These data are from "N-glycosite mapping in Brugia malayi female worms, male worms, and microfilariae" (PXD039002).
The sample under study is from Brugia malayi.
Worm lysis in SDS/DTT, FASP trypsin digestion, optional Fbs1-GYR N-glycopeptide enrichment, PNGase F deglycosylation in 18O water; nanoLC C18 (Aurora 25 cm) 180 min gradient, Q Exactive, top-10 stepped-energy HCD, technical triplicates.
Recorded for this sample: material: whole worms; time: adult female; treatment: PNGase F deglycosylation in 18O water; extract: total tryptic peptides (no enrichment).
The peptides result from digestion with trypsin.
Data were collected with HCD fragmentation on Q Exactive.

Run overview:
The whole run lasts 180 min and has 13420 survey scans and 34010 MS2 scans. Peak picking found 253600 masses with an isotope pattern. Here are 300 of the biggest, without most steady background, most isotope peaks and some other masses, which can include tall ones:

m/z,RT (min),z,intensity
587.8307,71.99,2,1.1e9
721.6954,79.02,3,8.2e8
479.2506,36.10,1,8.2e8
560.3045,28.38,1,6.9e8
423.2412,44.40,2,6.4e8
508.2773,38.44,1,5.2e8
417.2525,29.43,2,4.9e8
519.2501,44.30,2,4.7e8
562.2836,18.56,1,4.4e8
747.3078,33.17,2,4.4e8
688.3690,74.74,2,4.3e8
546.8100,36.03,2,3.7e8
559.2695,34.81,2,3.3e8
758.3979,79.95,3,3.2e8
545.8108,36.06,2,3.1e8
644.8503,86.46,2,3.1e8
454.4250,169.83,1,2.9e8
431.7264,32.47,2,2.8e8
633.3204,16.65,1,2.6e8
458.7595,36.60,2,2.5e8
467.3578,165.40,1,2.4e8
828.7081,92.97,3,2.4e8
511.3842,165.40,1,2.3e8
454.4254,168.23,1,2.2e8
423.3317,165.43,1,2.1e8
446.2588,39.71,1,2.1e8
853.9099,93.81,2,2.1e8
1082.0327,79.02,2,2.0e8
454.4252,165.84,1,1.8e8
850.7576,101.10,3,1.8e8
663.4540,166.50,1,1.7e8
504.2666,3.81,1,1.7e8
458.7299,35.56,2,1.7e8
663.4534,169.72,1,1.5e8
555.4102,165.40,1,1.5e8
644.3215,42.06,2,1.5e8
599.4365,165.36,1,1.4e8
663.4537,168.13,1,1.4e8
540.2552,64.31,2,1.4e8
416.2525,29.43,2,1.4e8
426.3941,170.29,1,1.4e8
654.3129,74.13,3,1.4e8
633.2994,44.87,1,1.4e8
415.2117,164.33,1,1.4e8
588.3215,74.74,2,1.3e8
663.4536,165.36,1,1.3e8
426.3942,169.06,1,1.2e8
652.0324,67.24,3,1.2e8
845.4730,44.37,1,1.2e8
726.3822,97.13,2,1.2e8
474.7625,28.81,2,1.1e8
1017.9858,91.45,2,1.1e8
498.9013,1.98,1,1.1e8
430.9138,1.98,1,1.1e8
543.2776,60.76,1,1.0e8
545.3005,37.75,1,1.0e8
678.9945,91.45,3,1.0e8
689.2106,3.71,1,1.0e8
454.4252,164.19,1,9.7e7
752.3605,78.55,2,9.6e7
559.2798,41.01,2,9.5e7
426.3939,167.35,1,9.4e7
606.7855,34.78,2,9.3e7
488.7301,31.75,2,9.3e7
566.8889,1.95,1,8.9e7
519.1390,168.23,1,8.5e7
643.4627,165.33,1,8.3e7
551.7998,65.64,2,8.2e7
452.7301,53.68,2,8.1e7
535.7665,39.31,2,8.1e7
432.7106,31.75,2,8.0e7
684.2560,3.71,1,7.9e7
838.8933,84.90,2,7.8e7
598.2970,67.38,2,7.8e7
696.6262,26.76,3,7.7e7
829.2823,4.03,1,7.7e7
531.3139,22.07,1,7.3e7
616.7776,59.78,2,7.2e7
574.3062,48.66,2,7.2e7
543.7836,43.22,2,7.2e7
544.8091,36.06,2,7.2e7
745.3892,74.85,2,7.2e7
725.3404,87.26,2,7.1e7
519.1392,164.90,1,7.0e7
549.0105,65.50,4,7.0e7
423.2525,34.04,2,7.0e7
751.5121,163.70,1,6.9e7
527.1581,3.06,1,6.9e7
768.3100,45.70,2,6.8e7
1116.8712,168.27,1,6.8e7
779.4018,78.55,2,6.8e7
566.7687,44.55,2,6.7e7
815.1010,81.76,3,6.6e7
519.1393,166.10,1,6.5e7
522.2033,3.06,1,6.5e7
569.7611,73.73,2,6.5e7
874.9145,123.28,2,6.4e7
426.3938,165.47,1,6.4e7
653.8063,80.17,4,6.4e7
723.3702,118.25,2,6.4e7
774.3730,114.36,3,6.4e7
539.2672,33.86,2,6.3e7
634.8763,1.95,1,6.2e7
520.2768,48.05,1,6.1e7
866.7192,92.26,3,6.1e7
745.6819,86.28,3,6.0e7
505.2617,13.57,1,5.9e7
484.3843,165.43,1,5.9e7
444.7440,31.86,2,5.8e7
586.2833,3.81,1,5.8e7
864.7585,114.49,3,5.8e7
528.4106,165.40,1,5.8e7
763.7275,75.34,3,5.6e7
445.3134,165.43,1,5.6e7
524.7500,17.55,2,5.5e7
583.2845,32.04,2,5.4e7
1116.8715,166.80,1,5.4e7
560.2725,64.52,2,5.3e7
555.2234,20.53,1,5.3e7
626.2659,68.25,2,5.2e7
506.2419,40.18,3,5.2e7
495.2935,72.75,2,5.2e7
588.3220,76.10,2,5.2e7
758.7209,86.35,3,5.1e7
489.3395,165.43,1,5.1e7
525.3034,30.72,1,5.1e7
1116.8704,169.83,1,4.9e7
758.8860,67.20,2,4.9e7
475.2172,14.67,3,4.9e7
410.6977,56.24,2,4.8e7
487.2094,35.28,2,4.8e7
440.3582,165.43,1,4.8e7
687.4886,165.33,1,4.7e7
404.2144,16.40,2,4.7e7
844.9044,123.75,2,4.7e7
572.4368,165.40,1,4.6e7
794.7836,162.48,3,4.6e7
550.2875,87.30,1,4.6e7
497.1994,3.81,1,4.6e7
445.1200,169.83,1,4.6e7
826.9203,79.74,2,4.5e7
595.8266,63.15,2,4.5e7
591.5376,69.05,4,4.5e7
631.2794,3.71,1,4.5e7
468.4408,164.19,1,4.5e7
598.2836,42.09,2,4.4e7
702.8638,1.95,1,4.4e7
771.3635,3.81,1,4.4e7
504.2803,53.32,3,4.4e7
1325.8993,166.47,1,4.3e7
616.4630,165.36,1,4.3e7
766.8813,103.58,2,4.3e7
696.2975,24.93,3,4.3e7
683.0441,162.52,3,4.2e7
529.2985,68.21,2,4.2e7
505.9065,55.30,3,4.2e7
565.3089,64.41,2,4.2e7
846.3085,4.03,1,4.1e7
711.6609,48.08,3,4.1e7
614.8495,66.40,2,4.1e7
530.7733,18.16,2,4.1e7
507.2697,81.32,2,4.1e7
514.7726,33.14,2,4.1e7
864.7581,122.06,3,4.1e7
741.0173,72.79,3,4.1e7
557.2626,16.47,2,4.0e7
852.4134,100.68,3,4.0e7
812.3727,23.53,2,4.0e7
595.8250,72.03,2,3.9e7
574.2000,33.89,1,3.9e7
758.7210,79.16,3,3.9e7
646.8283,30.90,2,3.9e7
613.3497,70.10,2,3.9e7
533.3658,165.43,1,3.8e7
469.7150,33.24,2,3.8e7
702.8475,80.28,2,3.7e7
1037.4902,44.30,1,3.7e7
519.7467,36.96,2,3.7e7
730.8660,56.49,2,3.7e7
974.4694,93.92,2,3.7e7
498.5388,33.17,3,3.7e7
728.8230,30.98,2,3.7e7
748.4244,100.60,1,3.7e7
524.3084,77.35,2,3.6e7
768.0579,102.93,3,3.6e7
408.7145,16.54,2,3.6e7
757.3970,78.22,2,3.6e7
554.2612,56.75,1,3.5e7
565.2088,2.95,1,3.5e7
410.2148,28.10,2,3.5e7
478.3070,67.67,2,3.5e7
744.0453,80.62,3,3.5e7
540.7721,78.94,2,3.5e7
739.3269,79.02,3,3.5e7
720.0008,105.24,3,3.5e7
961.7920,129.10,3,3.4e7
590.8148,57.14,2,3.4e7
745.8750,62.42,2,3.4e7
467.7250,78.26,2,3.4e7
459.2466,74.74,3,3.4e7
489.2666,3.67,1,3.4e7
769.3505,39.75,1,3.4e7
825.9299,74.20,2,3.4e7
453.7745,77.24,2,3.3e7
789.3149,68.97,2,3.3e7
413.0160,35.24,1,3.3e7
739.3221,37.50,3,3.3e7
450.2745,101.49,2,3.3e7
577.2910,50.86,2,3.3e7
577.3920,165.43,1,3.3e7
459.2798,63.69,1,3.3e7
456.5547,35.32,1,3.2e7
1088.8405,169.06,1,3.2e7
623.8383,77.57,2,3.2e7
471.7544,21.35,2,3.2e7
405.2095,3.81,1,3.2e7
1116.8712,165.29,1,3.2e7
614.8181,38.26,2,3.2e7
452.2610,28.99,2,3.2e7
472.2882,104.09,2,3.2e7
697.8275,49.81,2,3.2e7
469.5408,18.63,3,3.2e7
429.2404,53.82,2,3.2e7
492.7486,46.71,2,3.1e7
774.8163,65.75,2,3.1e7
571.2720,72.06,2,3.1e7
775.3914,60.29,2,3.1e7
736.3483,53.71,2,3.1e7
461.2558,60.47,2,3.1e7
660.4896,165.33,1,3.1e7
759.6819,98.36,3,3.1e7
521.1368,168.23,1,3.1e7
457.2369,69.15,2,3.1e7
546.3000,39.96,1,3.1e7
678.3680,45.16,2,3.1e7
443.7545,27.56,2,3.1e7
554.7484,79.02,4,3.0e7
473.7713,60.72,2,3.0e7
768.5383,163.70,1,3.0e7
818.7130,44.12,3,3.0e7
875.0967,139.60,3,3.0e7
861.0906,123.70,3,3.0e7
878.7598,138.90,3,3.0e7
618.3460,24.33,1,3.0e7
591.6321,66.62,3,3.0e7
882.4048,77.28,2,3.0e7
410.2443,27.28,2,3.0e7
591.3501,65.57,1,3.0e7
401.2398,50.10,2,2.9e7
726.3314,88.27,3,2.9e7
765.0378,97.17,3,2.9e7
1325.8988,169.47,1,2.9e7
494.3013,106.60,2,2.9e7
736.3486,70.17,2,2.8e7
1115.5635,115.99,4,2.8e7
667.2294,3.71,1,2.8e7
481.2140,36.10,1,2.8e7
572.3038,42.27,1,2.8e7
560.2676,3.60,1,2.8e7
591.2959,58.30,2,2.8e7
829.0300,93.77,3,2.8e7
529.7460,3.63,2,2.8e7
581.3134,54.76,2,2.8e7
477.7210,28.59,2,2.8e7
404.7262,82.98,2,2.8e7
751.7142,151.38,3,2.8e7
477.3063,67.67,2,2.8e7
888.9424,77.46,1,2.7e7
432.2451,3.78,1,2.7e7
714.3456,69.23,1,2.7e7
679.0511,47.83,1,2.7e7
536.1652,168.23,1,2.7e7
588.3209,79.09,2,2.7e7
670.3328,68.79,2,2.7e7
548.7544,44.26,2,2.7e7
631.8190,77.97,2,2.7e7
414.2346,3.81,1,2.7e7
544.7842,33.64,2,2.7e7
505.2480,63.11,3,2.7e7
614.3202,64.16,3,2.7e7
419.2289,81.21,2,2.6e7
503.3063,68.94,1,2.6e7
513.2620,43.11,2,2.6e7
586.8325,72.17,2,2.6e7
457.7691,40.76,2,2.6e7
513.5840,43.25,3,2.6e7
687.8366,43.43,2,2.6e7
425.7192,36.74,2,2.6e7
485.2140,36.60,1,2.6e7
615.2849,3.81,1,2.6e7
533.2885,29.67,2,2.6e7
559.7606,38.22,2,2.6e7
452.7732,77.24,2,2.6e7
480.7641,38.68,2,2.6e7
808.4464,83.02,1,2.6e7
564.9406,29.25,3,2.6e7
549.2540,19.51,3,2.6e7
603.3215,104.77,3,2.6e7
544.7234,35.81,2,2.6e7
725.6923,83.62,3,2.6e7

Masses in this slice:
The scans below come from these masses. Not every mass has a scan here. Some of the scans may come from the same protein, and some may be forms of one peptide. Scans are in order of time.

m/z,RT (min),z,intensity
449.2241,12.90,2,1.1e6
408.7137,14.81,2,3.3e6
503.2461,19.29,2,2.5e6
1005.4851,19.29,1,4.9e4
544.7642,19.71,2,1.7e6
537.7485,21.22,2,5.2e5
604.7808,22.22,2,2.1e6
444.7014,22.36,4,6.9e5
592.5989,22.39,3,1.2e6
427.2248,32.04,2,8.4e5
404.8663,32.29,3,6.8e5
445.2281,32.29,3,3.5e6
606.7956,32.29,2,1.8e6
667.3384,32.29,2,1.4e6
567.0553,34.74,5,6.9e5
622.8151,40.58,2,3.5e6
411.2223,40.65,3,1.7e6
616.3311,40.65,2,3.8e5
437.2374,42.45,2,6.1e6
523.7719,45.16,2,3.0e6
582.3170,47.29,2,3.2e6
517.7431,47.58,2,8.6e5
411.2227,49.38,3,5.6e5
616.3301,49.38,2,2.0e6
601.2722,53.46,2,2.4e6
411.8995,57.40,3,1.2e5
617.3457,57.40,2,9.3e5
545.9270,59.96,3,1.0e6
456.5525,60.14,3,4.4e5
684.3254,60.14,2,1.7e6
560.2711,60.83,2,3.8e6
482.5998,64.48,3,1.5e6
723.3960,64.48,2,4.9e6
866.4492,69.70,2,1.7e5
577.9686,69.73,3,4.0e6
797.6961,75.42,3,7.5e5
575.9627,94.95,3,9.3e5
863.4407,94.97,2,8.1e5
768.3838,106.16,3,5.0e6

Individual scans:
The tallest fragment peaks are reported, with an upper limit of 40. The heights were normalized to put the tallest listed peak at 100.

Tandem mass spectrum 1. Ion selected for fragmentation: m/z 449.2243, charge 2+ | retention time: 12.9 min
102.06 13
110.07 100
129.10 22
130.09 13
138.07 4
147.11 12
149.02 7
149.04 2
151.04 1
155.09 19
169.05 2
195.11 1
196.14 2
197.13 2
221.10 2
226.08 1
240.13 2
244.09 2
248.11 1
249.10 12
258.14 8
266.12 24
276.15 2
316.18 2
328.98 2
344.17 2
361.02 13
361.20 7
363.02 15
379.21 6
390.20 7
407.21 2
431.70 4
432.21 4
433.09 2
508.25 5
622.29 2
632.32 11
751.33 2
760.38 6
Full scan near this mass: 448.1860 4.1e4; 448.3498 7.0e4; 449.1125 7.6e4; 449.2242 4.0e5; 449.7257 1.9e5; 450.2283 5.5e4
Suggested sequence: HQLENEK
P(correct): 99%
Protein: Major antigen (Bma-lfi-1.2, A0A4E9EQ38)
Labelled peaks:
  110.07 imm H
  266.12 b2+
  129.10 y1-H2O+
  102.06 imm E
  130.09 y1-NH3+
  249.10 b2-NH3+
  147.11 y1+
  632.32 y5+
  258.14 y2-H2O+
  361.20 b3-H2O+
  390.20 y3+
  379.21 b3+
  760.38 y6+
  508.25 b4+
  622.29 b5+
  244.09 internal EN
  276.15 y2+
  751.33 b6+
  226.08 internal EN-H2O
  248.11 b2-H2O+

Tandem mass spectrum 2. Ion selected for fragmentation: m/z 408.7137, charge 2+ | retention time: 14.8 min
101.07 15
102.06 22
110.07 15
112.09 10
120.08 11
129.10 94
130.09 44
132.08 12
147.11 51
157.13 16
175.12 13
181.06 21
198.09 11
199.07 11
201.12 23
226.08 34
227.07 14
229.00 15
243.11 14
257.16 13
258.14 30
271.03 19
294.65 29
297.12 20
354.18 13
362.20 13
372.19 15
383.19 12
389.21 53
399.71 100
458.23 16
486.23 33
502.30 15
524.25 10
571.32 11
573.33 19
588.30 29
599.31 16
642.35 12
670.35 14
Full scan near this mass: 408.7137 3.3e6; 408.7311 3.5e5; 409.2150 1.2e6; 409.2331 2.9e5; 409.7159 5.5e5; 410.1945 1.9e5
Suggested sequence: QDAINQK
P(correct): 99%
Protein: Major antigen (Bma-lfi-1.2, A0A4E9EQ38)
Labelled peaks:
  399.71 parent-H2O++
  129.10 y1-H2O+
  389.21 y3+
  147.11 y1+
  130.09 y1-NH3+
  226.08 b2-H2O+
  258.14 y2-NH3+
  297.12 b3-H2O+
  573.33 y5+
  502.30 y4+
  372.19 y3-NH3+
  101.07 a1+
  670.35 y6-H2O+
  227.07 b2-NH3+
  243.11 internal NQ
  257.16 y2-H2O+
  524.25 b5-H2O+

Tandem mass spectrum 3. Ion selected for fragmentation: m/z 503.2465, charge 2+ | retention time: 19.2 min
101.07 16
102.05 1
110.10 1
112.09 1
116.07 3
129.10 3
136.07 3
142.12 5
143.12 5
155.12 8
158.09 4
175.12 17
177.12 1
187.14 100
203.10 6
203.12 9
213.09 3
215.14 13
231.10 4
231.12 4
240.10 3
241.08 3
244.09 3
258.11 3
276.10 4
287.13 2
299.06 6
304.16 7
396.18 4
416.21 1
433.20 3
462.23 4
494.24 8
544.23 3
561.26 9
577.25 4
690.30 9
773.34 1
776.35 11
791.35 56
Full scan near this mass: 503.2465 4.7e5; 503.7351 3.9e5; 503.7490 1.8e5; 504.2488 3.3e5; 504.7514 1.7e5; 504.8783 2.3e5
Suggested sequence: TITEQEER
P(correct): 99%
Protein: Major antigen (Bma-lfi-1.2, A0A4E9EQ38)
Labelled peaks:
  187.14 a2+
  791.35 y6+
  175.12 y1+
  101.07 imm Q
  215.14 b2+
  561.26 y4+
  690.30 y5+
  494.24 parent-H2O++
  304.16 y2+
  203.10 internal TE-CO
  158.09 y1-NH3+
  231.10 internal TE
  396.18 y6++
  433.20 y3+
  213.09 internal TE-H2O
  258.11 internal EQ
  240.10 internal EQ-H2O
  544.23 y4-NH3+
  287.13 y2-NH3+
  102.05 imm E
  773.34 y6-H2O+
  112.09 imm R-NH3

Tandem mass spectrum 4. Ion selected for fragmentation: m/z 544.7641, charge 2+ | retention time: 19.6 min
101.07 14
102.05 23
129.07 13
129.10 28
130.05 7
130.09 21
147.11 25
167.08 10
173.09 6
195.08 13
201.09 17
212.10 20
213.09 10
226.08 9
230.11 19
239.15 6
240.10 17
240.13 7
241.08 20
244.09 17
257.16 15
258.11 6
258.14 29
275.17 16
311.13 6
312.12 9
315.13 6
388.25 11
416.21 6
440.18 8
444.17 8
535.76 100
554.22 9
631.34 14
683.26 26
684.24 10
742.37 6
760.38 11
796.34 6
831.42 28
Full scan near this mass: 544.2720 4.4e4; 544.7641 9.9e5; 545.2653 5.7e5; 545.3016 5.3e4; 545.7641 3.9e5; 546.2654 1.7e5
Suggested sequence: QEAENEIQK
P(correct): 99%
Protein: Major antigen (Bma-lfi-1.2, A0A4E9EQ38)
Labelled peaks:
  535.76 parent-H2O++
  258.14 y2-NH3+
  129.10 y1-H2O+
  831.42 y7+
  683.26 b6-H2O+
  147.11 y1+
  102.05 imm E
  130.09 y1-NH3+
  241.08 b2-NH3+
  230.11 a2+
  240.10 b2-H2O+
  244.09 internal EN
  201.09 internal EA
  275.17 y2+
  257.16 y2-H2O+
  631.34 y5+
  101.07 a1+
  388.25 y3+
  760.38 y6+
  684.24 b6-NH3+
  554.22 b5-H2O+
  226.08 internal EN-H2O
  312.12 b3-NH3+
  440.18 b4-H2O+
  444.17 internal EAEN
  416.21 y7++
  258.11 b2+
  796.34 b7-H2O+
  742.37 y6-H2O+
  173.09 internal EA-CO
  311.13 b3-H2O+
  315.13 internal AEN

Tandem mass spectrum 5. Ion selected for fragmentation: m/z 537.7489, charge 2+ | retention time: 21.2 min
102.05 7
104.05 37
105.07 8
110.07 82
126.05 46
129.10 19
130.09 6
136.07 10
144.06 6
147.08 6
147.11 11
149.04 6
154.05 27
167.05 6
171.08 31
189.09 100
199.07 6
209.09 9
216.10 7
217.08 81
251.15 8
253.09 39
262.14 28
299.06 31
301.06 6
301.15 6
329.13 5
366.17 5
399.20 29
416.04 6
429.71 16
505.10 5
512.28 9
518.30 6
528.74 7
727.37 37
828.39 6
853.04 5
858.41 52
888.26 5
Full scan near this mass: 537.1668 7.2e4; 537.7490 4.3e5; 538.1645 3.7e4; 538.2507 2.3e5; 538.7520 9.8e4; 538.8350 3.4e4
Suggested sequence: SEMSQLHDK
P(correct): 99%
Protein: Major antigen (Bma-lfi-1.2, A0A4E9EQ38)
Labelled peaks:
  189.09 a2+
  110.07 imm H
  217.08 b2+
  858.41 y7+
  253.09 internal HD
  727.37 y6+
  104.05 imm M
  399.20 y3+
  262.14 y2+
  129.10 y1-H2O+
  429.71 y7++
  147.11 y1+
  512.28 y4+
  251.15 internal LH
  102.05 imm E
  528.74 parent-H2O++
  216.10 internal SQ
  130.09 y1-NH3+
  199.07 b2-H2O+
  366.17 internal LHD

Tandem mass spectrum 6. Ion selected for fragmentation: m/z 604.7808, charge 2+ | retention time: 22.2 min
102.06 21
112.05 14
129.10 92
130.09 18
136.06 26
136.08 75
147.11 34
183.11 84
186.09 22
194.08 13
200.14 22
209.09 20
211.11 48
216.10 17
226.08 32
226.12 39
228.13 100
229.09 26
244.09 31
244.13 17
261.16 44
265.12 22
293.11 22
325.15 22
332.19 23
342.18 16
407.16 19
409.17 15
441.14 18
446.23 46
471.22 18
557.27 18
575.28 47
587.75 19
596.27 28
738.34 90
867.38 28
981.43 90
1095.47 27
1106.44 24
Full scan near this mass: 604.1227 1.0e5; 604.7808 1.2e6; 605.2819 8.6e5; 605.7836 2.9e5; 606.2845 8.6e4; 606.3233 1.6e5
Suggested sequence: LNNEYENANK
P(correct): 99%
Protein: Major antigen (Bma-lfi-1.2, A0A4E9EQ38)
Labelled peaks:
  228.13 b2+
  129.10 y1-H2O+
  738.34 y6+
  981.43 y8+
  136.08 imm Y
  211.11 b2-NH3+
  575.28 y5+
  446.23 y4+
  261.16 y2+
  147.11 y1+
  226.08 internal NE-H2O
  244.09 internal NE
  867.38 y7+
  596.27 parent-NH3++
  1095.47 y9+
  229.09 internal NN
  332.19 y3+
  186.09 internal NA
  293.11 internal EY
  200.14 a2+
  265.12 internal EY-CO
  325.15 b3-NH3+
  102.06 imm E
  407.16 internal NEY
  557.27 y5-H2O+
  471.22 b4+
  130.09 y1-NH3+
  244.13 y2-NH3+
  216.10 internal NE-CO
  342.18 b3+

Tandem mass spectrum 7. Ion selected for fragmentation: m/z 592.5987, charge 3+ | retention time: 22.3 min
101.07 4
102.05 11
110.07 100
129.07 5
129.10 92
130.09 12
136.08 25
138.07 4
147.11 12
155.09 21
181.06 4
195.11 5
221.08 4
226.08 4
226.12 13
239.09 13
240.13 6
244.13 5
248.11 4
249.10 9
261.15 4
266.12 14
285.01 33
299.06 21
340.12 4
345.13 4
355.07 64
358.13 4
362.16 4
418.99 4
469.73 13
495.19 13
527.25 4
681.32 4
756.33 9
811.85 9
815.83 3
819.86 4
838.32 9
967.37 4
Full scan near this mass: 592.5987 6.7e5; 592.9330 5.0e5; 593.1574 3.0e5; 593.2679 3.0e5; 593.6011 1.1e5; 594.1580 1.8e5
Suggested sequence: HQNDLDDEKEQYNK
P(correct): 99%
Protein: Major antigen (Bma-lfi-1.2, A0A4E9EQ38)
Labelled peaks:
  110.07 imm H
  129.10 y1-H2O+
  136.08 imm Y
  266.12 b2+
  495.19 b4+
  239.09 b4-H2O++
  469.73 y7++
  130.09 y1-NH3+
  147.11 y1+
  102.05 imm E
  838.32 b7+
  249.10 b2-NH3+
  244.13 y2-NH3+
  362.16 b6++
  261.15 y2+
  358.13 internal QND
  967.37 b8+
  101.07 imm Q
  819.86 y13++
  681.32 y5+
  527.25 y8++
  248.11 b2-H2O+

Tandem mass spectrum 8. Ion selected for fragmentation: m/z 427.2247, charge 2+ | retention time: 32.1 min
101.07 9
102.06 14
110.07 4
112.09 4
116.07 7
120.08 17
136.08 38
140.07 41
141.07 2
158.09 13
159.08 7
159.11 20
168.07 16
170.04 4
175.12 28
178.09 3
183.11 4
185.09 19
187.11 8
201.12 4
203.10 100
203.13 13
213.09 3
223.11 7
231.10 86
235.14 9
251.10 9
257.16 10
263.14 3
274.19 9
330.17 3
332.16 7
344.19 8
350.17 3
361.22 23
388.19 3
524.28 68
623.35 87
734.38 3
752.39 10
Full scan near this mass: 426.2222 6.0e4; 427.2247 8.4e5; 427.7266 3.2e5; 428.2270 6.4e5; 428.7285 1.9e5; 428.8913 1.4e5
Suggested sequence: TEVYSVR
P(correct): 99%
Protein: Major antigen (Bma-lfi-1.2, A0A4E9EQ38)
Labelled peaks:
  203.10 a2+
  623.35 y5+
  231.10 b2+
  524.28 y4+
  136.08 imm Y
  175.12 y1+
  361.22 y3+
  159.11 internal SV-CO
  102.06 imm E
  158.09 y1-NH3+
  257.16 y2-NH3+
  752.39 y6+
  235.14 internal VY-CO
  251.10 internal YS
  274.19 y2+
  344.19 y3-NH3+
  187.11 internal SV
  223.11 internal YS-CO
  332.16 internal VYS-H2O
  112.09 imm R-NH3
  263.14 internal VY
  350.17 internal VYS
  734.38 y6-H2O+
  330.17 b3+
  213.09 b2-H2O+

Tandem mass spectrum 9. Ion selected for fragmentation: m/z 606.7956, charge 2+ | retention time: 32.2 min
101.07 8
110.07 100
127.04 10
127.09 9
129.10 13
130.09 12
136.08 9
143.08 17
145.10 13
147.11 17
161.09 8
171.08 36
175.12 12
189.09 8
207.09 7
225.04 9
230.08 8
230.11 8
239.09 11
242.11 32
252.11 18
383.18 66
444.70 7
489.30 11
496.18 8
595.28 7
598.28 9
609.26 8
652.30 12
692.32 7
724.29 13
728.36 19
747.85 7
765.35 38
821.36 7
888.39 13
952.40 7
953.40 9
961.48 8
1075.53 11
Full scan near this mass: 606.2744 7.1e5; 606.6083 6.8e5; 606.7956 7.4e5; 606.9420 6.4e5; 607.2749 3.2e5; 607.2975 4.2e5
Suggested sequence: HNDELDTQIK
P(correct): 99%
Protein: Major antigen (Bma-lfi-1.2, A0A4E9EQ38)
Labelled peaks:
  110.07 imm H
  252.11 b2+
  147.11 y1+
  724.29 b6+
  129.10 y1-H2O+
  130.09 y1-NH3+
  489.30 y4+
  1075.53 y9+
  598.28 parent-NH3++
  953.40 b8+
  496.18 b4+
  961.48 y8+
  609.26 b5+
  101.07 imm Q

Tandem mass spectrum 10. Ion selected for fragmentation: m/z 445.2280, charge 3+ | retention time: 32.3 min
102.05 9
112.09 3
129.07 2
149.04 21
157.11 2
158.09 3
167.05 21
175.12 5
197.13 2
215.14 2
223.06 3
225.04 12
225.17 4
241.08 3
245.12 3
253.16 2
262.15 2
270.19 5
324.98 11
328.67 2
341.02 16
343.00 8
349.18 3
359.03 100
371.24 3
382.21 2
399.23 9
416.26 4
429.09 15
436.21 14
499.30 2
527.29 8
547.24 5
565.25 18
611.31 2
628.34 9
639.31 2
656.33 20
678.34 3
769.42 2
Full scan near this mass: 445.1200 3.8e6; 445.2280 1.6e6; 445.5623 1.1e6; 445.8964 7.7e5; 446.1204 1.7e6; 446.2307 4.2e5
Suggested sequence: RLEQEIESSSR
P(correct): 99%
Protein: Major antigen (Bma-lfi-1.2, A0A4E9EQ38)
Labelled peaks:
  656.33 b5+
  565.25 y5+
  436.21 y4+
  628.34 a5+
  102.05 imm E
  399.23 b3+
  527.29 b4+
  547.24 y5-H2O+
  175.12 y1+
  270.19 b2+
  158.09 y1-NH3+
  349.18 y3+
  112.09 imm R-NH3
  371.24 a3+
  678.34 y6+
  245.12 y2-NH3+
  769.42 b6+
  639.31 b5-NH3+
  262.15 y2+
  499.30 a4+
  382.21 b3-NH3+
  157.11 y1-H2O+
  253.16 b2-NH3+
  328.67 b5++

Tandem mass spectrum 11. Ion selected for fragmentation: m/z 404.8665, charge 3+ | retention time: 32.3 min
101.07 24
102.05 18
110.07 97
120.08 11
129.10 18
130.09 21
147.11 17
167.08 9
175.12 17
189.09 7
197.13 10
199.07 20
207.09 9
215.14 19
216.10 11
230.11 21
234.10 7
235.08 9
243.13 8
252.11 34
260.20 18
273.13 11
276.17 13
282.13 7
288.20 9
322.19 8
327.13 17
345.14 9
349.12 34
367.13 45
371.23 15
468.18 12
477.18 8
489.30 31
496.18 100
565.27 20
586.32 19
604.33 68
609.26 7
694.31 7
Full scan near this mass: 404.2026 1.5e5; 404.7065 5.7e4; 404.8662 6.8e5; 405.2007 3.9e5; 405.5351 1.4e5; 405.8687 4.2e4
Same neutral mass as scan 9, at another charge and at about the same time. The peaks in common include that scan's b2+, b4+, b5+, y1+ and y4+.
Suggested sequence: HNDELDTQIK
P(correct): 99%
Protein: Major antigen (Bma-lfi-1.2, A0A4E9EQ38)
Labelled peaks:
  496.18 b4+
  110.07 imm H
  604.33 y5+
  367.13 b3+
  349.12 b3-H2O+
  252.11 b2+
  489.30 y4+
  101.07 imm Q
  130.09 y1-NH3+
  230.11 internal TQ
  215.14 internal EL-CO
  586.32 y5-H2O+
  102.05 imm E
  129.10 y1-H2O+
  260.20 y2+
  147.11 y1+
  327.13 internal DTQ-H2O
  371.23 y3-NH3+
  468.18 a4+
  235.08 b2-NH3+
  345.14 internal DTQ
  243.13 internal EL
  234.10 b2-H2O+
  609.26 b5+

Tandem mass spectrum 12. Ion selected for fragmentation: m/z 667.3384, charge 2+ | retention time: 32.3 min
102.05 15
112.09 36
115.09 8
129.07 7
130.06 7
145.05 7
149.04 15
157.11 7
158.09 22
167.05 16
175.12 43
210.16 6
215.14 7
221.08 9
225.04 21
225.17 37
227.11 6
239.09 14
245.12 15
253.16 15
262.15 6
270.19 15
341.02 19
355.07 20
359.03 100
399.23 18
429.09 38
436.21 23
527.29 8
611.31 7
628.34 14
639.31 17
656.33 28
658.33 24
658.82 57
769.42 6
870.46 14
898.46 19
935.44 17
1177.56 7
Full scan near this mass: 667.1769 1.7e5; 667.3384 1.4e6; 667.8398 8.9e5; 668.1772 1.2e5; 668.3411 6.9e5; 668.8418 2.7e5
The same neutral mass as scan 10, in a different charge state and at about the same time. Shared peaks include scan 10's b2+, b3+, b4+, b5+, b6+, y1+, y2+ and y4+.
Suggested sequence: RLEQEIESSSR
P(correct): 99%
Protein: Major antigen (Bma-lfi-1.2, A0A4E9EQ38)
Labelled peaks:
  658.82 parent-NH3++
  175.12 y1+
  112.09 imm R-NH3
  656.33 b5+
  658.33 parent-H2O++
  436.21 y4+
  158.09 y1-NH3+
  898.46 b7+
  399.23 b3+
  935.44 y8+
  639.31 b5-NH3+
  270.19 b2+
  245.12 y2-NH3+
  253.16 b2-NH3+
  102.05 imm E
  628.34 a5+
  870.46 a7+
  527.29 b4+
  1177.56 y10+
  157.11 y1-H2O+
  262.15 y2+
  769.42 b6+

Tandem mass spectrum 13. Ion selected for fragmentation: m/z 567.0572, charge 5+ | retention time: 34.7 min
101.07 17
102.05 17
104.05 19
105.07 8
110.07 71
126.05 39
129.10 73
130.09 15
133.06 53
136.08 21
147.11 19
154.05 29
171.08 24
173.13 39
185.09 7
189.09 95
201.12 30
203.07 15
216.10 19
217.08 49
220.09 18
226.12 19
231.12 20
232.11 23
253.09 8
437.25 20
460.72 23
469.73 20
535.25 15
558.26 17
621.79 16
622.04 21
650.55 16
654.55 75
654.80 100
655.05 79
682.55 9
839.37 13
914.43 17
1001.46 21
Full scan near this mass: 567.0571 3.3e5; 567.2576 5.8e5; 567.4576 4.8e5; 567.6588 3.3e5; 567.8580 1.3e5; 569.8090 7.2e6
Suggested sequence: SEMSQLHDKHQNDLDDEKEQYNK
P(correct): 60%
Protein: Major antigen (Bma-lfi-1.2, A0A4E9EQ38), if the peptide is right
Labelled peaks:
  189.09 a2+
  129.10 y1-H2O+
  110.07 imm H
  217.08 b2+
  460.72 y7-H2O++
  1001.46 y16-NH3++
  136.08 imm Y
  469.73 y7++
  104.05 imm M
  147.11 y1+
  102.05 imm E
  101.07 imm Q
  130.09 y1-NH3+
  535.25 y4-NH3+

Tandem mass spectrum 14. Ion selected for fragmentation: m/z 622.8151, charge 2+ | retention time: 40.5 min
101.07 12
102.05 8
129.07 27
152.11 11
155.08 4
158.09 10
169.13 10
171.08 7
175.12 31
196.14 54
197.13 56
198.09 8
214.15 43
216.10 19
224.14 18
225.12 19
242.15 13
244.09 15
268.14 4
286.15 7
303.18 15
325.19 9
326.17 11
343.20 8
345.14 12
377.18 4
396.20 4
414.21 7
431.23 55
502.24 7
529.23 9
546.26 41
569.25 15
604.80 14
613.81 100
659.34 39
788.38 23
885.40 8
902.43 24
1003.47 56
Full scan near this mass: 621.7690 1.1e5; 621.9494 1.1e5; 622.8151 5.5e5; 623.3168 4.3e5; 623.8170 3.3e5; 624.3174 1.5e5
Suggested sequence: QLTNELDQQR
P(correct): 99%
Protein: Major antigen (Bma-lfi-1.2, A0A4E9EQ38)
Labelled peaks:
  613.81 parent-H2O++
  1003.47 y8+
  431.23 y3+
  214.15 a2+
  546.26 y4+
  659.34 y5+
  175.12 y1+
  902.43 y7+
  788.38 y6+
  216.10 internal TN
  225.12 b2-NH3+
  224.14 b2-H2O+
  303.18 y2+
  244.09 internal NE
  569.25 b5-NH3+
  242.15 b2+
  101.07 a1+
  345.14 internal TNE
  326.17 b3-NH3+
  158.09 y1-NH3+
  529.23 y4-NH3+
  325.19 b3-H2O+
  885.40 y7-NH3+
  198.09 internal TN-H2O
  102.05 imm E
  343.20 b3+
  414.21 y3-NH3+
  502.24 y8++
  286.15 y2-NH3+

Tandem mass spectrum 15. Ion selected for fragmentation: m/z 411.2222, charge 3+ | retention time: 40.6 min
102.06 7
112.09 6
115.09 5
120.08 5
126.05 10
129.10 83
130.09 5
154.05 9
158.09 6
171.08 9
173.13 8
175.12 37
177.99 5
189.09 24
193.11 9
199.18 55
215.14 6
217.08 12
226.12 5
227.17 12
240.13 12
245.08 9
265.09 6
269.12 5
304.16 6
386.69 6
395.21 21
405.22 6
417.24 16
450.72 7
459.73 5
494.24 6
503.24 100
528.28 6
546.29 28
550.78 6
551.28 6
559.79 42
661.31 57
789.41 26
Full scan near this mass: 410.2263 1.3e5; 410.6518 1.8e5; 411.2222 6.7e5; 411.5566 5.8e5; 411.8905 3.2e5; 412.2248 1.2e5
Suggested sequence: LLSEKDELER
P(correct): 99%
Protein: Major antigen (Bma-lfi-1.2, A0A4E9EQ38)
Labelled peaks:
  503.24 y8++
  661.31 y5+
  199.18 a2+
  559.79 y9++
  175.12 y1+
  546.29 y4+
  789.41 y6+
  189.09 internal SE-CO
  395.21 y6++
  417.24 y3+
  217.08 internal SE
  227.17 b2+
  245.08 internal DE
  102.06 imm E
  450.72 y7-H2O++
  551.28 y9-H2O++ isotope
  112.09 imm R-NH3
  528.28 y4-H2O+
  158.09 y1-NH3+
  405.22 parent-H2O+++
  550.78 y9-H2O++
  386.69 y6-NH3++
  494.24 y8-H2O++
  304.16 y2+
  459.73 y7++

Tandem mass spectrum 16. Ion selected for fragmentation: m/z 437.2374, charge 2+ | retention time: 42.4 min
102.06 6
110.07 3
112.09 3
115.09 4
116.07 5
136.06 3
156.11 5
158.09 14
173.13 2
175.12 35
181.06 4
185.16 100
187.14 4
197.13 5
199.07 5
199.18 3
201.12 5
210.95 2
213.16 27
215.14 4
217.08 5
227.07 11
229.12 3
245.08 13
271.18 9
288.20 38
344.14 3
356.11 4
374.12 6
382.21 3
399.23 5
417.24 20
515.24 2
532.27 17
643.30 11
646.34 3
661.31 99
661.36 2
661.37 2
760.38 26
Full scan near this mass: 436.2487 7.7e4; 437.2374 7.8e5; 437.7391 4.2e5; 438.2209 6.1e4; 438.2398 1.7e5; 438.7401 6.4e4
Suggested sequence: LVEDELR
P(correct): 99%
Protein: Major antigen (Bma-lfi-1.2, A0A4E9EQ38)
Labelled peaks:
  185.16 a2+
  661.31 y5+
  288.20 y2+
  175.12 y1+
  213.16 b2+
  760.38 y6+
  417.24 y3+
  532.27 y4+
  158.09 y1-NH3+
  245.08 internal ED
  643.30 y5-H2O+
  227.07 internal ED-H2O
  271.18 y2-NH3+
  374.12 internal EDE
  102.06 imm E
  217.08 internal ED-CO
  399.23 y3-H2O+
  201.12 internal VE-CO
  356.11 internal EDE-H2O
  112.09 imm R-NH3
  344.14 internal VED
  229.12 internal VE
  515.24 y4-NH3+

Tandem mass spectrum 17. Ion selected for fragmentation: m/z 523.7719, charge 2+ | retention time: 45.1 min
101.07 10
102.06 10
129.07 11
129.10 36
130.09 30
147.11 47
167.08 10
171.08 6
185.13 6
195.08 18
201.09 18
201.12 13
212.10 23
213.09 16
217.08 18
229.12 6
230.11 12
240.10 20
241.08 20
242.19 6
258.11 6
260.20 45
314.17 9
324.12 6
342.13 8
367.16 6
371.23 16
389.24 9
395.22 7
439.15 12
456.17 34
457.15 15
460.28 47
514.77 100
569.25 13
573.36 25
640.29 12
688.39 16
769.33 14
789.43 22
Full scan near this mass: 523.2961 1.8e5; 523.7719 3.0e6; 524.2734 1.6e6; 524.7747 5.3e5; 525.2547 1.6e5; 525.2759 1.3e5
Suggested sequence: QETDIAELK
P(correct): 99%
Protein: Major antigen (Bma-lfi-1.2, A0A4E9EQ38)
Labelled peaks:
  514.77 parent-H2O++
  460.28 y4+
  147.11 y1+
  260.20 y2+
  129.10 y1-H2O+
  456.17 b4-H2O+
  130.09 y1-NH3+
  573.36 y5+
  789.43 y7+
  240.10 b2-H2O+
  241.08 b2-NH3+
  201.09 internal AE
  217.08 internal TD
  371.23 y3-H2O+
  688.39 y6+
  457.15 b4-NH3+
  769.33 b7-H2O+
  569.25 b5-H2O+
  201.12 internal DI-CO
  640.29 b6-H2O+
  230.11 a2+
  102.06 imm E
  101.07 a1+
  389.24 y3+
  314.17 internal IAE
  342.13 b3-NH3+
  395.22 y7++
  242.19 y2-H2O+
  185.13 internal IA
  258.11 b2+
  229.12 internal DI

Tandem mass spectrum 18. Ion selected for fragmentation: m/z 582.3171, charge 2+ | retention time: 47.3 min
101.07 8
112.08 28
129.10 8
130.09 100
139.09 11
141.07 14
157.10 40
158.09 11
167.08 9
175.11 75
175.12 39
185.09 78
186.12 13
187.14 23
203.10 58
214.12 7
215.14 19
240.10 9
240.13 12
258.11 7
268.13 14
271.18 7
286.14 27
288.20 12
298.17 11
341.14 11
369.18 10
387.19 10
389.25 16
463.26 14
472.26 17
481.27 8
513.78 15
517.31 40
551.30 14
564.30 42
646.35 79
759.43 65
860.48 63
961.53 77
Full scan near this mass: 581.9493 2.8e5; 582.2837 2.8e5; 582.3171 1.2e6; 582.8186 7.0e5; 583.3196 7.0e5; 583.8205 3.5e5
Suggested sequence: TTTTLEQTLR
P(correct): 99%
Protein: Major antigen (Bma-lfi-1.2, A0A4E9EQ38)
Labelled peaks:
  646.35 y5+
  185.09 b2-H2O+
  961.53 y8+
  175.11 a2+
  759.43 y6+
  860.48 y7+
  203.10 b2+
  517.31 y4+
  175.12 y1+
  286.14 b3-H2O+
  187.14 internal TL-CO
  215.14 internal TL
  472.26 y8-H2O++
  389.25 y3+
  288.20 y2+
  158.09 y1-NH3+
  387.19 b4-H2O+
  240.10 internal EQ-H2O
  101.07 imm Q
  481.27 y8++
  258.11 internal EQ
  271.18 y2-NH3+

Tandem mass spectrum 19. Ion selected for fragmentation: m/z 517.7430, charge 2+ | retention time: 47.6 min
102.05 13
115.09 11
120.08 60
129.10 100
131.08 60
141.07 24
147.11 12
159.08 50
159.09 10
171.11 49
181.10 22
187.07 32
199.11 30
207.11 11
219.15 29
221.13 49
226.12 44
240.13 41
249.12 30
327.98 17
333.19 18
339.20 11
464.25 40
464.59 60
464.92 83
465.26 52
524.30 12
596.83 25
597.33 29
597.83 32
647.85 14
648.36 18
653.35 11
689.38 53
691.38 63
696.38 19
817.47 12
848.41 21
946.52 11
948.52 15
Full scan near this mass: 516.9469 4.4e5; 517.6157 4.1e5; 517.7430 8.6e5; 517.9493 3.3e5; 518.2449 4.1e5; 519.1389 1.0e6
Suggested sequence: GESDAEIWK
P(correct): 50%
Protein: Major antigen (Bma-lfi-1.2, A0A4E9EQ38), if the peptide is right
Labelled peaks:
  129.10 y1-H2O+
  159.08 a2+
  187.07 b2+
  848.41 y7+
  333.19 y2+
  102.05 imm E
  147.11 y1+
  159.09 imm W

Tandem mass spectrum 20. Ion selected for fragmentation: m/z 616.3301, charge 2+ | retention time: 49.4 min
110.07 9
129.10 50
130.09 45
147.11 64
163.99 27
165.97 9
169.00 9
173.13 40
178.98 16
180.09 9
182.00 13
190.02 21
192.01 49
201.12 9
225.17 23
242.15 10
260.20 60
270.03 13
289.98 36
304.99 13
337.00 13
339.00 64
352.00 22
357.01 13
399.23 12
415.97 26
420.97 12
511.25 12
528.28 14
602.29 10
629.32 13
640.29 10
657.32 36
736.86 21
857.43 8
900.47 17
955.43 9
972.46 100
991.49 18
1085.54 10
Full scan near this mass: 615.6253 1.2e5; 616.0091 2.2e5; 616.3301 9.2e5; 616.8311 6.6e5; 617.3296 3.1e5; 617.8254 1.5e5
Suggested sequence: RLEEEISDLK
P(correct): 99%
Protein: Major antigen (Bma-lfi-1.2, A0A4E9EQ38)
Labelled peaks:
  972.46 b8+
  147.11 y1+
  260.20 y2+
  129.10 y1-H2O+
  130.09 y1-NH3+
  657.32 b5+
  528.28 b4+
  629.32 a5+
  399.23 b3+
  511.25 b4-NH3+
  1085.54 b9+
  640.29 b5-NH3+
  955.43 b8-NH3+
  857.43 b7+

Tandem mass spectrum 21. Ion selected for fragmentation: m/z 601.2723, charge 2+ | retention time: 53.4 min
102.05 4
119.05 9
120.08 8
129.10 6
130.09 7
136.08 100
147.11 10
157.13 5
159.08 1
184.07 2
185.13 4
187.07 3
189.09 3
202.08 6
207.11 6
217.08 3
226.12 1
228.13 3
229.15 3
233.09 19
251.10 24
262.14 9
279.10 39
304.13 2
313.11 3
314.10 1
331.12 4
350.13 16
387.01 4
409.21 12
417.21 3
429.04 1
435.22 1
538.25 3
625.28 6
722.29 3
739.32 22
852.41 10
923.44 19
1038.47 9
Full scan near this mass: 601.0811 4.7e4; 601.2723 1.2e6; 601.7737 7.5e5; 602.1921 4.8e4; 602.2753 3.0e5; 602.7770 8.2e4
Suggested sequence: YDALNSEFDK
P(correct): 99%
Protein: Major antigen (Bma-lfi-1.2, A0A4E9EQ38)
Labelled peaks:
  136.08 imm Y
  279.10 b2+
  251.10 a2+
  739.32 y6+
  923.44 y8+
  350.13 b3+
  409.21 y3+
  852.41 y7+
  147.11 y1+
  1038.47 y9+
  262.14 y2+
  120.08 imm F
  130.09 y1-NH3+
  625.28 y5+
  129.10 y1-H2O+
  202.08 internal NS
  157.13 internal AL-CO
  102.05 imm E
  331.12 internal NSE
  185.13 internal AL
  313.11 internal NSE-H2O
  217.08 internal SE
  722.29 y6-NH3+
  538.25 y4+
  189.09 internal SE-CO
  187.07 internal DA
  228.13 internal LN
  184.07 internal NS-H2O
  159.08 internal DA-CO

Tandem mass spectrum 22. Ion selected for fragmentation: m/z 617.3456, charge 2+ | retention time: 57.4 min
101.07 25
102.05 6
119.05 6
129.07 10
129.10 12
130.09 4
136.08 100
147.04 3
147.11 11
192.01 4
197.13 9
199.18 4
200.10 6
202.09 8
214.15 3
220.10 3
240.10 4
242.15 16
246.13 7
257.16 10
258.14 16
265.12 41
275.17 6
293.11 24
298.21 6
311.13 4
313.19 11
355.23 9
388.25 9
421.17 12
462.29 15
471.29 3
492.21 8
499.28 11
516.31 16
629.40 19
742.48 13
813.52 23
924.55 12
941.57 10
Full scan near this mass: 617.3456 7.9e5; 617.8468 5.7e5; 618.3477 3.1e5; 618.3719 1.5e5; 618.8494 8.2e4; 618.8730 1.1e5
Suggested sequence: YEQALIQIQK
P(correct): 99%
Protein: Major antigen (Bma-lfi-1.2, A0A4E9EQ38)
Labelled peaks:
  136.08 imm Y
  265.12 a2+
  101.07 imm Q
  293.11 b2+
  813.52 y7+
  629.40 y5+
  258.14 y2-NH3+
  516.31 y4+
  242.15 internal IQ
  742.48 y6+
  421.17 b3+
  924.55 y8-NH3+
  129.10 y1-H2O+
  147.11 y1+
  499.28 y4-NH3+
  313.19 internal QAL
  257.16 y2-H2O+
  941.57 y8+
  388.25 y3+
  355.23 internal LIQ
  492.21 b4+
  102.05 imm E
  298.21 internal ALI
  275.17 y2+
  200.10 internal QA
  130.09 y1-NH3+
  471.29 y8++
  214.15 internal IQ-CO

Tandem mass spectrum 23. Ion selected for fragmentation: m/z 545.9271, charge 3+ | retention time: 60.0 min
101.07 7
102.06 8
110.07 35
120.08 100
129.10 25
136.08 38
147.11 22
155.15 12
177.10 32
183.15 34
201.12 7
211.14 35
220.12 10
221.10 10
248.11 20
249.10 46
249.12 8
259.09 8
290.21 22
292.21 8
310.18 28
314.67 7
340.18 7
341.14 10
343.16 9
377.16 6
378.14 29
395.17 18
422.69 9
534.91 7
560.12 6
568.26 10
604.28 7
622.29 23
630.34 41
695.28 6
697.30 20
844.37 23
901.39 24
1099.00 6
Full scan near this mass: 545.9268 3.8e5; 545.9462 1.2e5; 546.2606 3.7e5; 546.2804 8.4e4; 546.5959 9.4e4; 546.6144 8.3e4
Suggested sequence: QHEINLGFEEEYK
P(correct): 99%
Protein: Major antigen (Bma-lfi-1.2, A0A4E9EQ38)
Labelled peaks:
  120.08 imm F
  249.10 b2-NH3+
  136.08 imm Y
  110.07 imm H
  378.14 b3-NH3+
  310.18 y2+
  129.10 y1-H2O+
  901.39 y7+
  844.37 y6+
  622.29 b5+
  147.11 y1+
  248.11 b2-H2O+
  697.30 y5+
  395.17 b3+
  568.26 y4+
  422.69 y6++
  259.09 internal EE
  102.06 imm E
  604.28 b5-H2O+
  101.07 a1+
  377.16 b3-H2O+

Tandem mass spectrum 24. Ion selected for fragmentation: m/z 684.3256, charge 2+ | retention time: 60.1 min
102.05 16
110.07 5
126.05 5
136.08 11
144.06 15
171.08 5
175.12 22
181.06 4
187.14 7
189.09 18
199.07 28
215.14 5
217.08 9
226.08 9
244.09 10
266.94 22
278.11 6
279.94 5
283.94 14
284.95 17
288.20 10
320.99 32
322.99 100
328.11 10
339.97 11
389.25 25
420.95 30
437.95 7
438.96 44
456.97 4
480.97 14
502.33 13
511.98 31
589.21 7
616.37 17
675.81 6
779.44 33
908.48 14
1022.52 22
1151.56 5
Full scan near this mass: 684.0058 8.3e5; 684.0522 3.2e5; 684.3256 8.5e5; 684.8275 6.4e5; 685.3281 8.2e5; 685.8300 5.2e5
Suggested sequence: DTENEYNITLR
P(correct): 99%
Protein: Major antigen (Bma-lfi-1.2, A0A4E9EQ38)
Labelled peaks:
  779.44 y6+
  199.07 b2-H2O+
  389.25 y3+
  175.12 y1+
  1022.52 y8+
  189.09 a2+
  616.37 y5+
  102.05 imm E
  908.48 y7+
  502.33 y4+
  136.08 imm Y
  328.11 b3-H2O+
  288.20 y2+
  217.08 b2+
  589.21 b5+
  675.81 parent-NH3++
  1151.56 y9+

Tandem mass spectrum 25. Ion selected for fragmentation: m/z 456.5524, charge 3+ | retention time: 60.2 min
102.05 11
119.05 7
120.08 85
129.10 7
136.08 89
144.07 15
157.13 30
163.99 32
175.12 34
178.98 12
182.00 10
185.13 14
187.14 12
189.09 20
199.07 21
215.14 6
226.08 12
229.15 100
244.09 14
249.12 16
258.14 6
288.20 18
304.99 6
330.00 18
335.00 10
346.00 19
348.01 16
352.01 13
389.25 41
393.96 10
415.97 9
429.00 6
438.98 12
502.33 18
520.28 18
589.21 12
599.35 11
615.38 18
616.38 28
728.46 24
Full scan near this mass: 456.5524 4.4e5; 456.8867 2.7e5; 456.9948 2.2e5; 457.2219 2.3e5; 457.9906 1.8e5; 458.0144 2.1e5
The same neutral mass as scan 24, in a different charge state and at about the same time. Shared peaks include scan 24's b5+, y1+, y2+, y3+, y4+ and y5+.
Suggested sequence: DTENEYNITLR
P(correct): 99%
Protein: Major antigen (Bma-lfi-1.2, A0A4E9EQ38)
Labelled peaks:
  136.08 imm Y
  389.25 y3+
  175.12 y1+
  616.38 y5+
  199.07 b2-H2O+
  189.09 a2+
  288.20 y2+
  502.33 y4+
  589.21 b5+
  599.35 y5-NH3+
  102.05 imm E

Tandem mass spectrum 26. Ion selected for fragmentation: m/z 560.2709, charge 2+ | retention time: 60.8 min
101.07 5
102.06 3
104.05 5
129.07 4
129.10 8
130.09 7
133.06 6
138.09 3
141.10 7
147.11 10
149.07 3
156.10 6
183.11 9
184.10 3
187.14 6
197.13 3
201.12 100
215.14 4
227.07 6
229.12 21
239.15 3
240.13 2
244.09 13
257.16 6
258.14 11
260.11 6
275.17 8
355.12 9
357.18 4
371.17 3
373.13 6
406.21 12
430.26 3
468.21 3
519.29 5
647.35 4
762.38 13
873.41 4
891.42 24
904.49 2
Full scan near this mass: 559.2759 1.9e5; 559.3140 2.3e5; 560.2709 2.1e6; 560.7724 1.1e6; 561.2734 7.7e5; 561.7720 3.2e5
Suggested sequence: DLEDQIMQK
P(correct): 99%
Protein: Major antigen (Bma-lfi-1.2, A0A4E9EQ38)
Labelled peaks:
  201.12 a2+
  891.42 y7+
  229.12 b2+
  762.38 y6+
  244.09 internal DQ
  406.21 y3+
  258.14 y2-NH3+
  147.11 y1+
  355.12 internal EDQ-H2O
  129.10 y1-H2O+
  275.17 y2+
  130.09 y1-NH3+
  373.13 internal EDQ
  257.16 y2-H2O+
  260.11 internal MQ
  101.07 imm Q
  104.05 imm M
  519.29 y4+
  873.41 y7-H2O+
  647.35 y5+
  357.18 internal DQI
  102.06 imm E

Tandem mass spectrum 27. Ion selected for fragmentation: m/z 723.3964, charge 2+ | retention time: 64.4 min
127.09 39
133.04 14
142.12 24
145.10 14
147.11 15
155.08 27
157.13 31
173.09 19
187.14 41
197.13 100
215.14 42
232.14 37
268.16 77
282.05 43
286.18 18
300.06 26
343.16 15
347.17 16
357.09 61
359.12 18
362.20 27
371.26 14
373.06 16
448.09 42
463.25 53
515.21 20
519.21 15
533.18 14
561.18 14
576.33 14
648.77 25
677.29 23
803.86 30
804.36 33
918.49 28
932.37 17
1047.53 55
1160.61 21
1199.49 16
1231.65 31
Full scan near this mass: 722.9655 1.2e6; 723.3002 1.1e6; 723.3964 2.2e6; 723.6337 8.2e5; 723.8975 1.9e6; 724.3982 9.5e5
Suggested sequence: ITAIENDLITSQK
P(correct): 99%
Protein: Major antigen (Bma-lfi-1.2, A0A4E9EQ38)
Labelled peaks:
  197.13 b2-H2O+
  268.16 b3-H2O+
  1047.53 y9+
  463.25 y4+
  215.14 b2+
  187.14 a2+
  1231.65 y11+
  918.49 y8+
  362.20 y3+
  155.08 internal TA-H2O
  1160.61 y10+
  173.09 internal TA
  286.18 b3+
  359.12 internal END
  343.16 internal NDL
  147.11 y1+
  145.10 internal TA-CO
  576.33 y5+

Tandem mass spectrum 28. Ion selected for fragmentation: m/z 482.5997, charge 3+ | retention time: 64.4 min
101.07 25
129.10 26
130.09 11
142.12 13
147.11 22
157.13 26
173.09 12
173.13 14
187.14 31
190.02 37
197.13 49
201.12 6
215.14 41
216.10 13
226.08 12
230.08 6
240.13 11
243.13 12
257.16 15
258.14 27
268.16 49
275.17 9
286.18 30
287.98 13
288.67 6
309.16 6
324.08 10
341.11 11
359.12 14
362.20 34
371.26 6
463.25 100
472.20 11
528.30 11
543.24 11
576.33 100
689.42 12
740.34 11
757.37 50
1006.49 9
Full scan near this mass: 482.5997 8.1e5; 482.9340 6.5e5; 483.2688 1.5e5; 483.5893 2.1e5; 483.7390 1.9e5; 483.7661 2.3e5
Same neutral mass as scan 27, in a different charge state and at about the same time. Recurring here: that scan's b2+, b3+, y1+, y3+, y4+ and y5+.
Suggested sequence: ITAIENDLITSQK
P(correct): 99%
Protein: Major antigen (Bma-lfi-1.2, A0A4E9EQ38)
Labelled peaks:
  576.33 y5+
  463.25 y4+
  757.37 b7+
  268.16 b3-H2O+
  197.13 b2-H2O+
  215.14 b2+
  362.20 y3+
  187.14 a2+
  286.18 b3+
  258.14 y2-NH3+
  129.10 y1-H2O+
  101.07 imm Q
  147.11 y1+
  257.16 y2-H2O+
  359.12 internal END
  216.10 internal SQ
  173.09 y3-NH3++
  243.13 internal IE
  689.42 y6+
  472.20 internal IEND
  341.11 internal END-H2O
  528.30 b5+
  740.34 b7-NH3+
  130.09 y1-NH3+
  275.17 y2+
  288.67 y5++
  230.08 internal ND

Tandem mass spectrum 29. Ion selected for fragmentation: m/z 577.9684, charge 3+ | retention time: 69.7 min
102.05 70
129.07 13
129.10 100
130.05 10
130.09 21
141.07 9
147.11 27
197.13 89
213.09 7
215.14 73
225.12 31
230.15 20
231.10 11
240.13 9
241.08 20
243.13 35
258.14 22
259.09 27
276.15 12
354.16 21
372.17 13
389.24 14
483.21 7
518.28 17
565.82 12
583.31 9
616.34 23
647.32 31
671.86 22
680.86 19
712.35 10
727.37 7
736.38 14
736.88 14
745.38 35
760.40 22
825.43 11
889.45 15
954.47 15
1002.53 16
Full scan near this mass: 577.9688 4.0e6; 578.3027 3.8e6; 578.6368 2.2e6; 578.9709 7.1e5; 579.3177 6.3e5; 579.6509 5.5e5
Suggested sequence: ELEETKLEIEELEK
P(correct): 99%
Protein: Major antigen (Bma-lfi-1.2, A0A4E9EQ38)
Labelled peaks:
  129.10 y1-H2O+
  215.14 a2+
  102.05 a1+
  243.13 b2+
  745.38 y12++
  647.32 y5+
  225.12 b2-H2O+
  259.09 internal EE
  147.11 y1+
  616.34 y10++
  671.86 y11-H2O++
  258.14 y2-H2O+
  760.40 y6+
  130.09 y1-NH3+
  354.16 b3-H2O+
  241.08 internal EE-H2O
  230.15 internal TK
  680.86 y11++
  518.28 y4+
  1002.53 y8+
  889.45 y7+
  954.47 b8-H2O+
  736.88 y12-H2O++ isotope
  736.38 y12-H2O++
  389.24 y3+
  372.17 b3+
  565.82 y9++
  276.15 y2+
  825.43 b7-H2O+
  231.10 internal ET
  712.35 b6-H2O+
  483.21 b4-H2O+
  213.09 internal ET-H2O

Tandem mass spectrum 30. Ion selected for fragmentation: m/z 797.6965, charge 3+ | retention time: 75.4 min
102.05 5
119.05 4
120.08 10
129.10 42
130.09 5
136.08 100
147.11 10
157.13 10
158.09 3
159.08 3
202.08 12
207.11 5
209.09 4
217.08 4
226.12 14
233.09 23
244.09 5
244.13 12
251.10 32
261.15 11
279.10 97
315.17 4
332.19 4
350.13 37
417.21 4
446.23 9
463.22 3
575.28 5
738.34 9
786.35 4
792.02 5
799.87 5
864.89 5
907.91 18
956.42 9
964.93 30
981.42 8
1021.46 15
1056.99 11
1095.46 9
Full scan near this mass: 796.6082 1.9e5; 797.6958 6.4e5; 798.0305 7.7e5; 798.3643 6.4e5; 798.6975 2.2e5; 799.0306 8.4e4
Against scan 6, the neutral mass is about 1182.52 Da heavier. Shared peaks include that scan's y1+, y2+, y3+, y4+, y5+, y6+, y8+ and y9+.
Suggested sequence: YDALNSEFDKLNNEYENANK
P(correct): 99%
Protein: Major antigen (Bma-lfi-1.2, A0A4E9EQ38)
Labelled peaks:
  136.08 imm Y
  279.10 b2+
  129.10 y1-H2O+
  350.13 b3+
  251.10 a2+
  964.93 y16++
  907.91 y15++
  1021.46 y17++
  202.08 internal NS
  244.13 y2-NH3+
  1056.99 y18++
  261.15 y2+
  147.11 y1+
  120.08 imm F
  446.23 y4+
  738.34 y6+
  1095.46 y9+
  956.42 y16-NH3++
  981.42 y8+
  130.09 y1-NH3+
  102.05 imm E
  792.02 parent-NH3+++
  799.87 y13++
  575.28 y5+
  244.09 internal NE
  217.08 internal SE
  315.17 y3-NH3+
  332.19 y3+
  463.22 b4+

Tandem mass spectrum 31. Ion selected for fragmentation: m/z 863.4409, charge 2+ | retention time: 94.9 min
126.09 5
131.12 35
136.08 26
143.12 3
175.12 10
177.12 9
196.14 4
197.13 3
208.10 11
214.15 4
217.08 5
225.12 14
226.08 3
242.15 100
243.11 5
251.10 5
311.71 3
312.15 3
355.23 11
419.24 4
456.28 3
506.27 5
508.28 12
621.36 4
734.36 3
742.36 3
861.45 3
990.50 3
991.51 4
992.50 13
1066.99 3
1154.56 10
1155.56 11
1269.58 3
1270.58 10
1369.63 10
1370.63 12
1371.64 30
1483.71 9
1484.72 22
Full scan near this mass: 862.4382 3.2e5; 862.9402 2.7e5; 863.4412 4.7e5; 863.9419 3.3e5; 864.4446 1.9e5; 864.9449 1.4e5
Suggested sequence: LQITDYENQLSMLR with an M+2 precursor
P(correct): 99%
Protein: Major antigen (Bma-lfi-1.2, A0A4E9EQ38)
Labelled peaks:
  242.15 b2+
  1371.64 y11+ 2nd isotope
  136.08 imm Y
  225.12 b2-NH3+
  1370.63 y11+ isotope
  355.23 b3+
  1369.63 y11+
  175.12 y1+
  243.11 internal NQ
  506.27 y4+
  217.08 internal TD
  991.51 y8+ isotope
  419.24 y3+
  214.15 a2+
  990.50 y8+
  861.45 y7+
  456.28 b4+

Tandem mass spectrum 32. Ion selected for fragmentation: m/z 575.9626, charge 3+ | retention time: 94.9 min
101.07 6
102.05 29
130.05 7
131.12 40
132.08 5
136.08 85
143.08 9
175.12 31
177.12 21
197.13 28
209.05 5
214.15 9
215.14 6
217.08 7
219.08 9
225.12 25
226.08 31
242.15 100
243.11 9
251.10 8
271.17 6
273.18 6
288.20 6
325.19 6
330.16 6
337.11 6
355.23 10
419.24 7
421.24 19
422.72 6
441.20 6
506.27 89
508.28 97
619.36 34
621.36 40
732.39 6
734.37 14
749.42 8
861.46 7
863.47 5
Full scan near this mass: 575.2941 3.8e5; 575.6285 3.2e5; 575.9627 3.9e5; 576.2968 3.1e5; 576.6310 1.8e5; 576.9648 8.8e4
Suggested sequence: LQITDYENQLSMLR with an M+2 precursor
P(correct): 99%
Protein: Major antigen (Bma-lfi-1.2, A0A4E9EQ38)
Labelled peaks:
  242.15 b2+
  506.27 y4+
  136.08 imm Y
  619.36 y5+
  175.12 y1+
  102.05 imm E
  197.13 internal IT-H2O
  225.12 b2-NH3+
  734.37 b6+
  355.23 b3+
  219.08 internal SM
  243.11 internal NQ
  214.15 a2+
  861.46 y7+
  419.24 y3+
  217.08 internal TD
  330.16 internal ITD
  101.07 imm Q
  215.14 internal IT
  288.20 y2+
  422.72 y7-NH3++
  271.17 y2-NH3+

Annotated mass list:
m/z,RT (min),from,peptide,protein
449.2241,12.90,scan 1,HQLENEK,Bma-lfi-1.2
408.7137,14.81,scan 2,QDAINQK,Bma-lfi-1.2
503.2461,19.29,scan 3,TITEQEER,Bma-lfi-1.2
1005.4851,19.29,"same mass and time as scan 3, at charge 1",TITEQEER,Bma-lfi-1.2
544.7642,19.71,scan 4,QEAENEIQK,Bma-lfi-1.2
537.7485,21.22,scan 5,SEMSQLHDK,Bma-lfi-1.2
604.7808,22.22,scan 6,LNNEYENANK,Bma-lfi-1.2
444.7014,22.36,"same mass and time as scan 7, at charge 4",HQNDLDDEKEQYNK,Bma-lfi-1.2
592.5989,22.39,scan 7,HQNDLDDEKEQYNK,Bma-lfi-1.2
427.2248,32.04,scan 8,TEVYSVR,Bma-lfi-1.2
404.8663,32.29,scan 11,HNDELDTQIK,Bma-lfi-1.2
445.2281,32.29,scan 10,RLEQEIESSSR,Bma-lfi-1.2
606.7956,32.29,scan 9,HNDELDTQIK,Bma-lfi-1.2
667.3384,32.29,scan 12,RLEQEIESSSR,Bma-lfi-1.2
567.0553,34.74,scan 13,SEMSQLHDKHQNDLDDEKEQYNK (uncertain),"Bma-lfi-1.2, if the peptide is right"
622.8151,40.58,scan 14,QLTNELDQQR,Bma-lfi-1.2
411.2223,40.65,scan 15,LLSEKDELER,Bma-lfi-1.2
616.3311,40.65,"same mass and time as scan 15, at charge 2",LLSEKDELER,Bma-lfi-1.2
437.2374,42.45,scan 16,LVEDELR,Bma-lfi-1.2
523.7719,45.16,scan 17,QETDIAELK,Bma-lfi-1.2
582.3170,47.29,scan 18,TTTTLEQTLR,Bma-lfi-1.2
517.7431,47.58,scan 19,GESDAEIWK (only a guess),"Bma-lfi-1.2, if the peptide is right"
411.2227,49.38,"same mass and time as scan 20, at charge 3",RLEEEISDLK,Bma-lfi-1.2
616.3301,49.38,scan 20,RLEEEISDLK,Bma-lfi-1.2
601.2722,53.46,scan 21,YDALNSEFDK,Bma-lfi-1.2
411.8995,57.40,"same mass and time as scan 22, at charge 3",YEQALIQIQK,Bma-lfi-1.2
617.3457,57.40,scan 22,YEQALIQIQK,Bma-lfi-1.2
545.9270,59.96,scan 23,QHEINLGFEEEYK,Bma-lfi-1.2
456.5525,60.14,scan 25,DTENEYNITLR,Bma-lfi-1.2
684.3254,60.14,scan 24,DTENEYNITLR,Bma-lfi-1.2
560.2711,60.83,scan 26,DLEDQIMQK,Bma-lfi-1.2
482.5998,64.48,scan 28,ITAIENDLITSQK,Bma-lfi-1.2
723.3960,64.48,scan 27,ITAIENDLITSQK,Bma-lfi-1.2
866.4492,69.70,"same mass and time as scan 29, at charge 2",ELEETKLEIEELEK,Bma-lfi-1.2
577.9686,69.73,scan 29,ELEETKLEIEELEK,Bma-lfi-1.2
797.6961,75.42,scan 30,YDALNSEFDKLNNEYENANK,Bma-lfi-1.2
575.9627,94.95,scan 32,LQITDYENQLSMLR with an M+2 precursor,Bma-lfi-1.2
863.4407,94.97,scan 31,LQITDYENQLSMLR with an M+2 precursor,Bma-lfi-1.2
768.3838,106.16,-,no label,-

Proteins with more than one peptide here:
- Scans 1, 2, 3, 4, 5, 6, 7, 8, 9, 10, 11, 12, 14, 15, 16, 17, 18, 20, 21, 22, 23, 24, 25, 26, 27, 28, 29, 30, 31 and 32: 25 peptides of Major antigen (Bma-lfi-1.2, A0A4E9EQ38). These scans cover residues 680-692, 725-735, 753-762, 765-794, 819-825, 847-860, 862-871, 877-889, 906-912, 942-949, 967-980, 984-994, 1040-1049, 1053-1061, 1068-1076, 1088-1110, 1117-1123, 1154-1163, 1173-1181, 1184-1190 and 1237-1246 of its 2163 residues. Scans 13 and 19 may belong here too.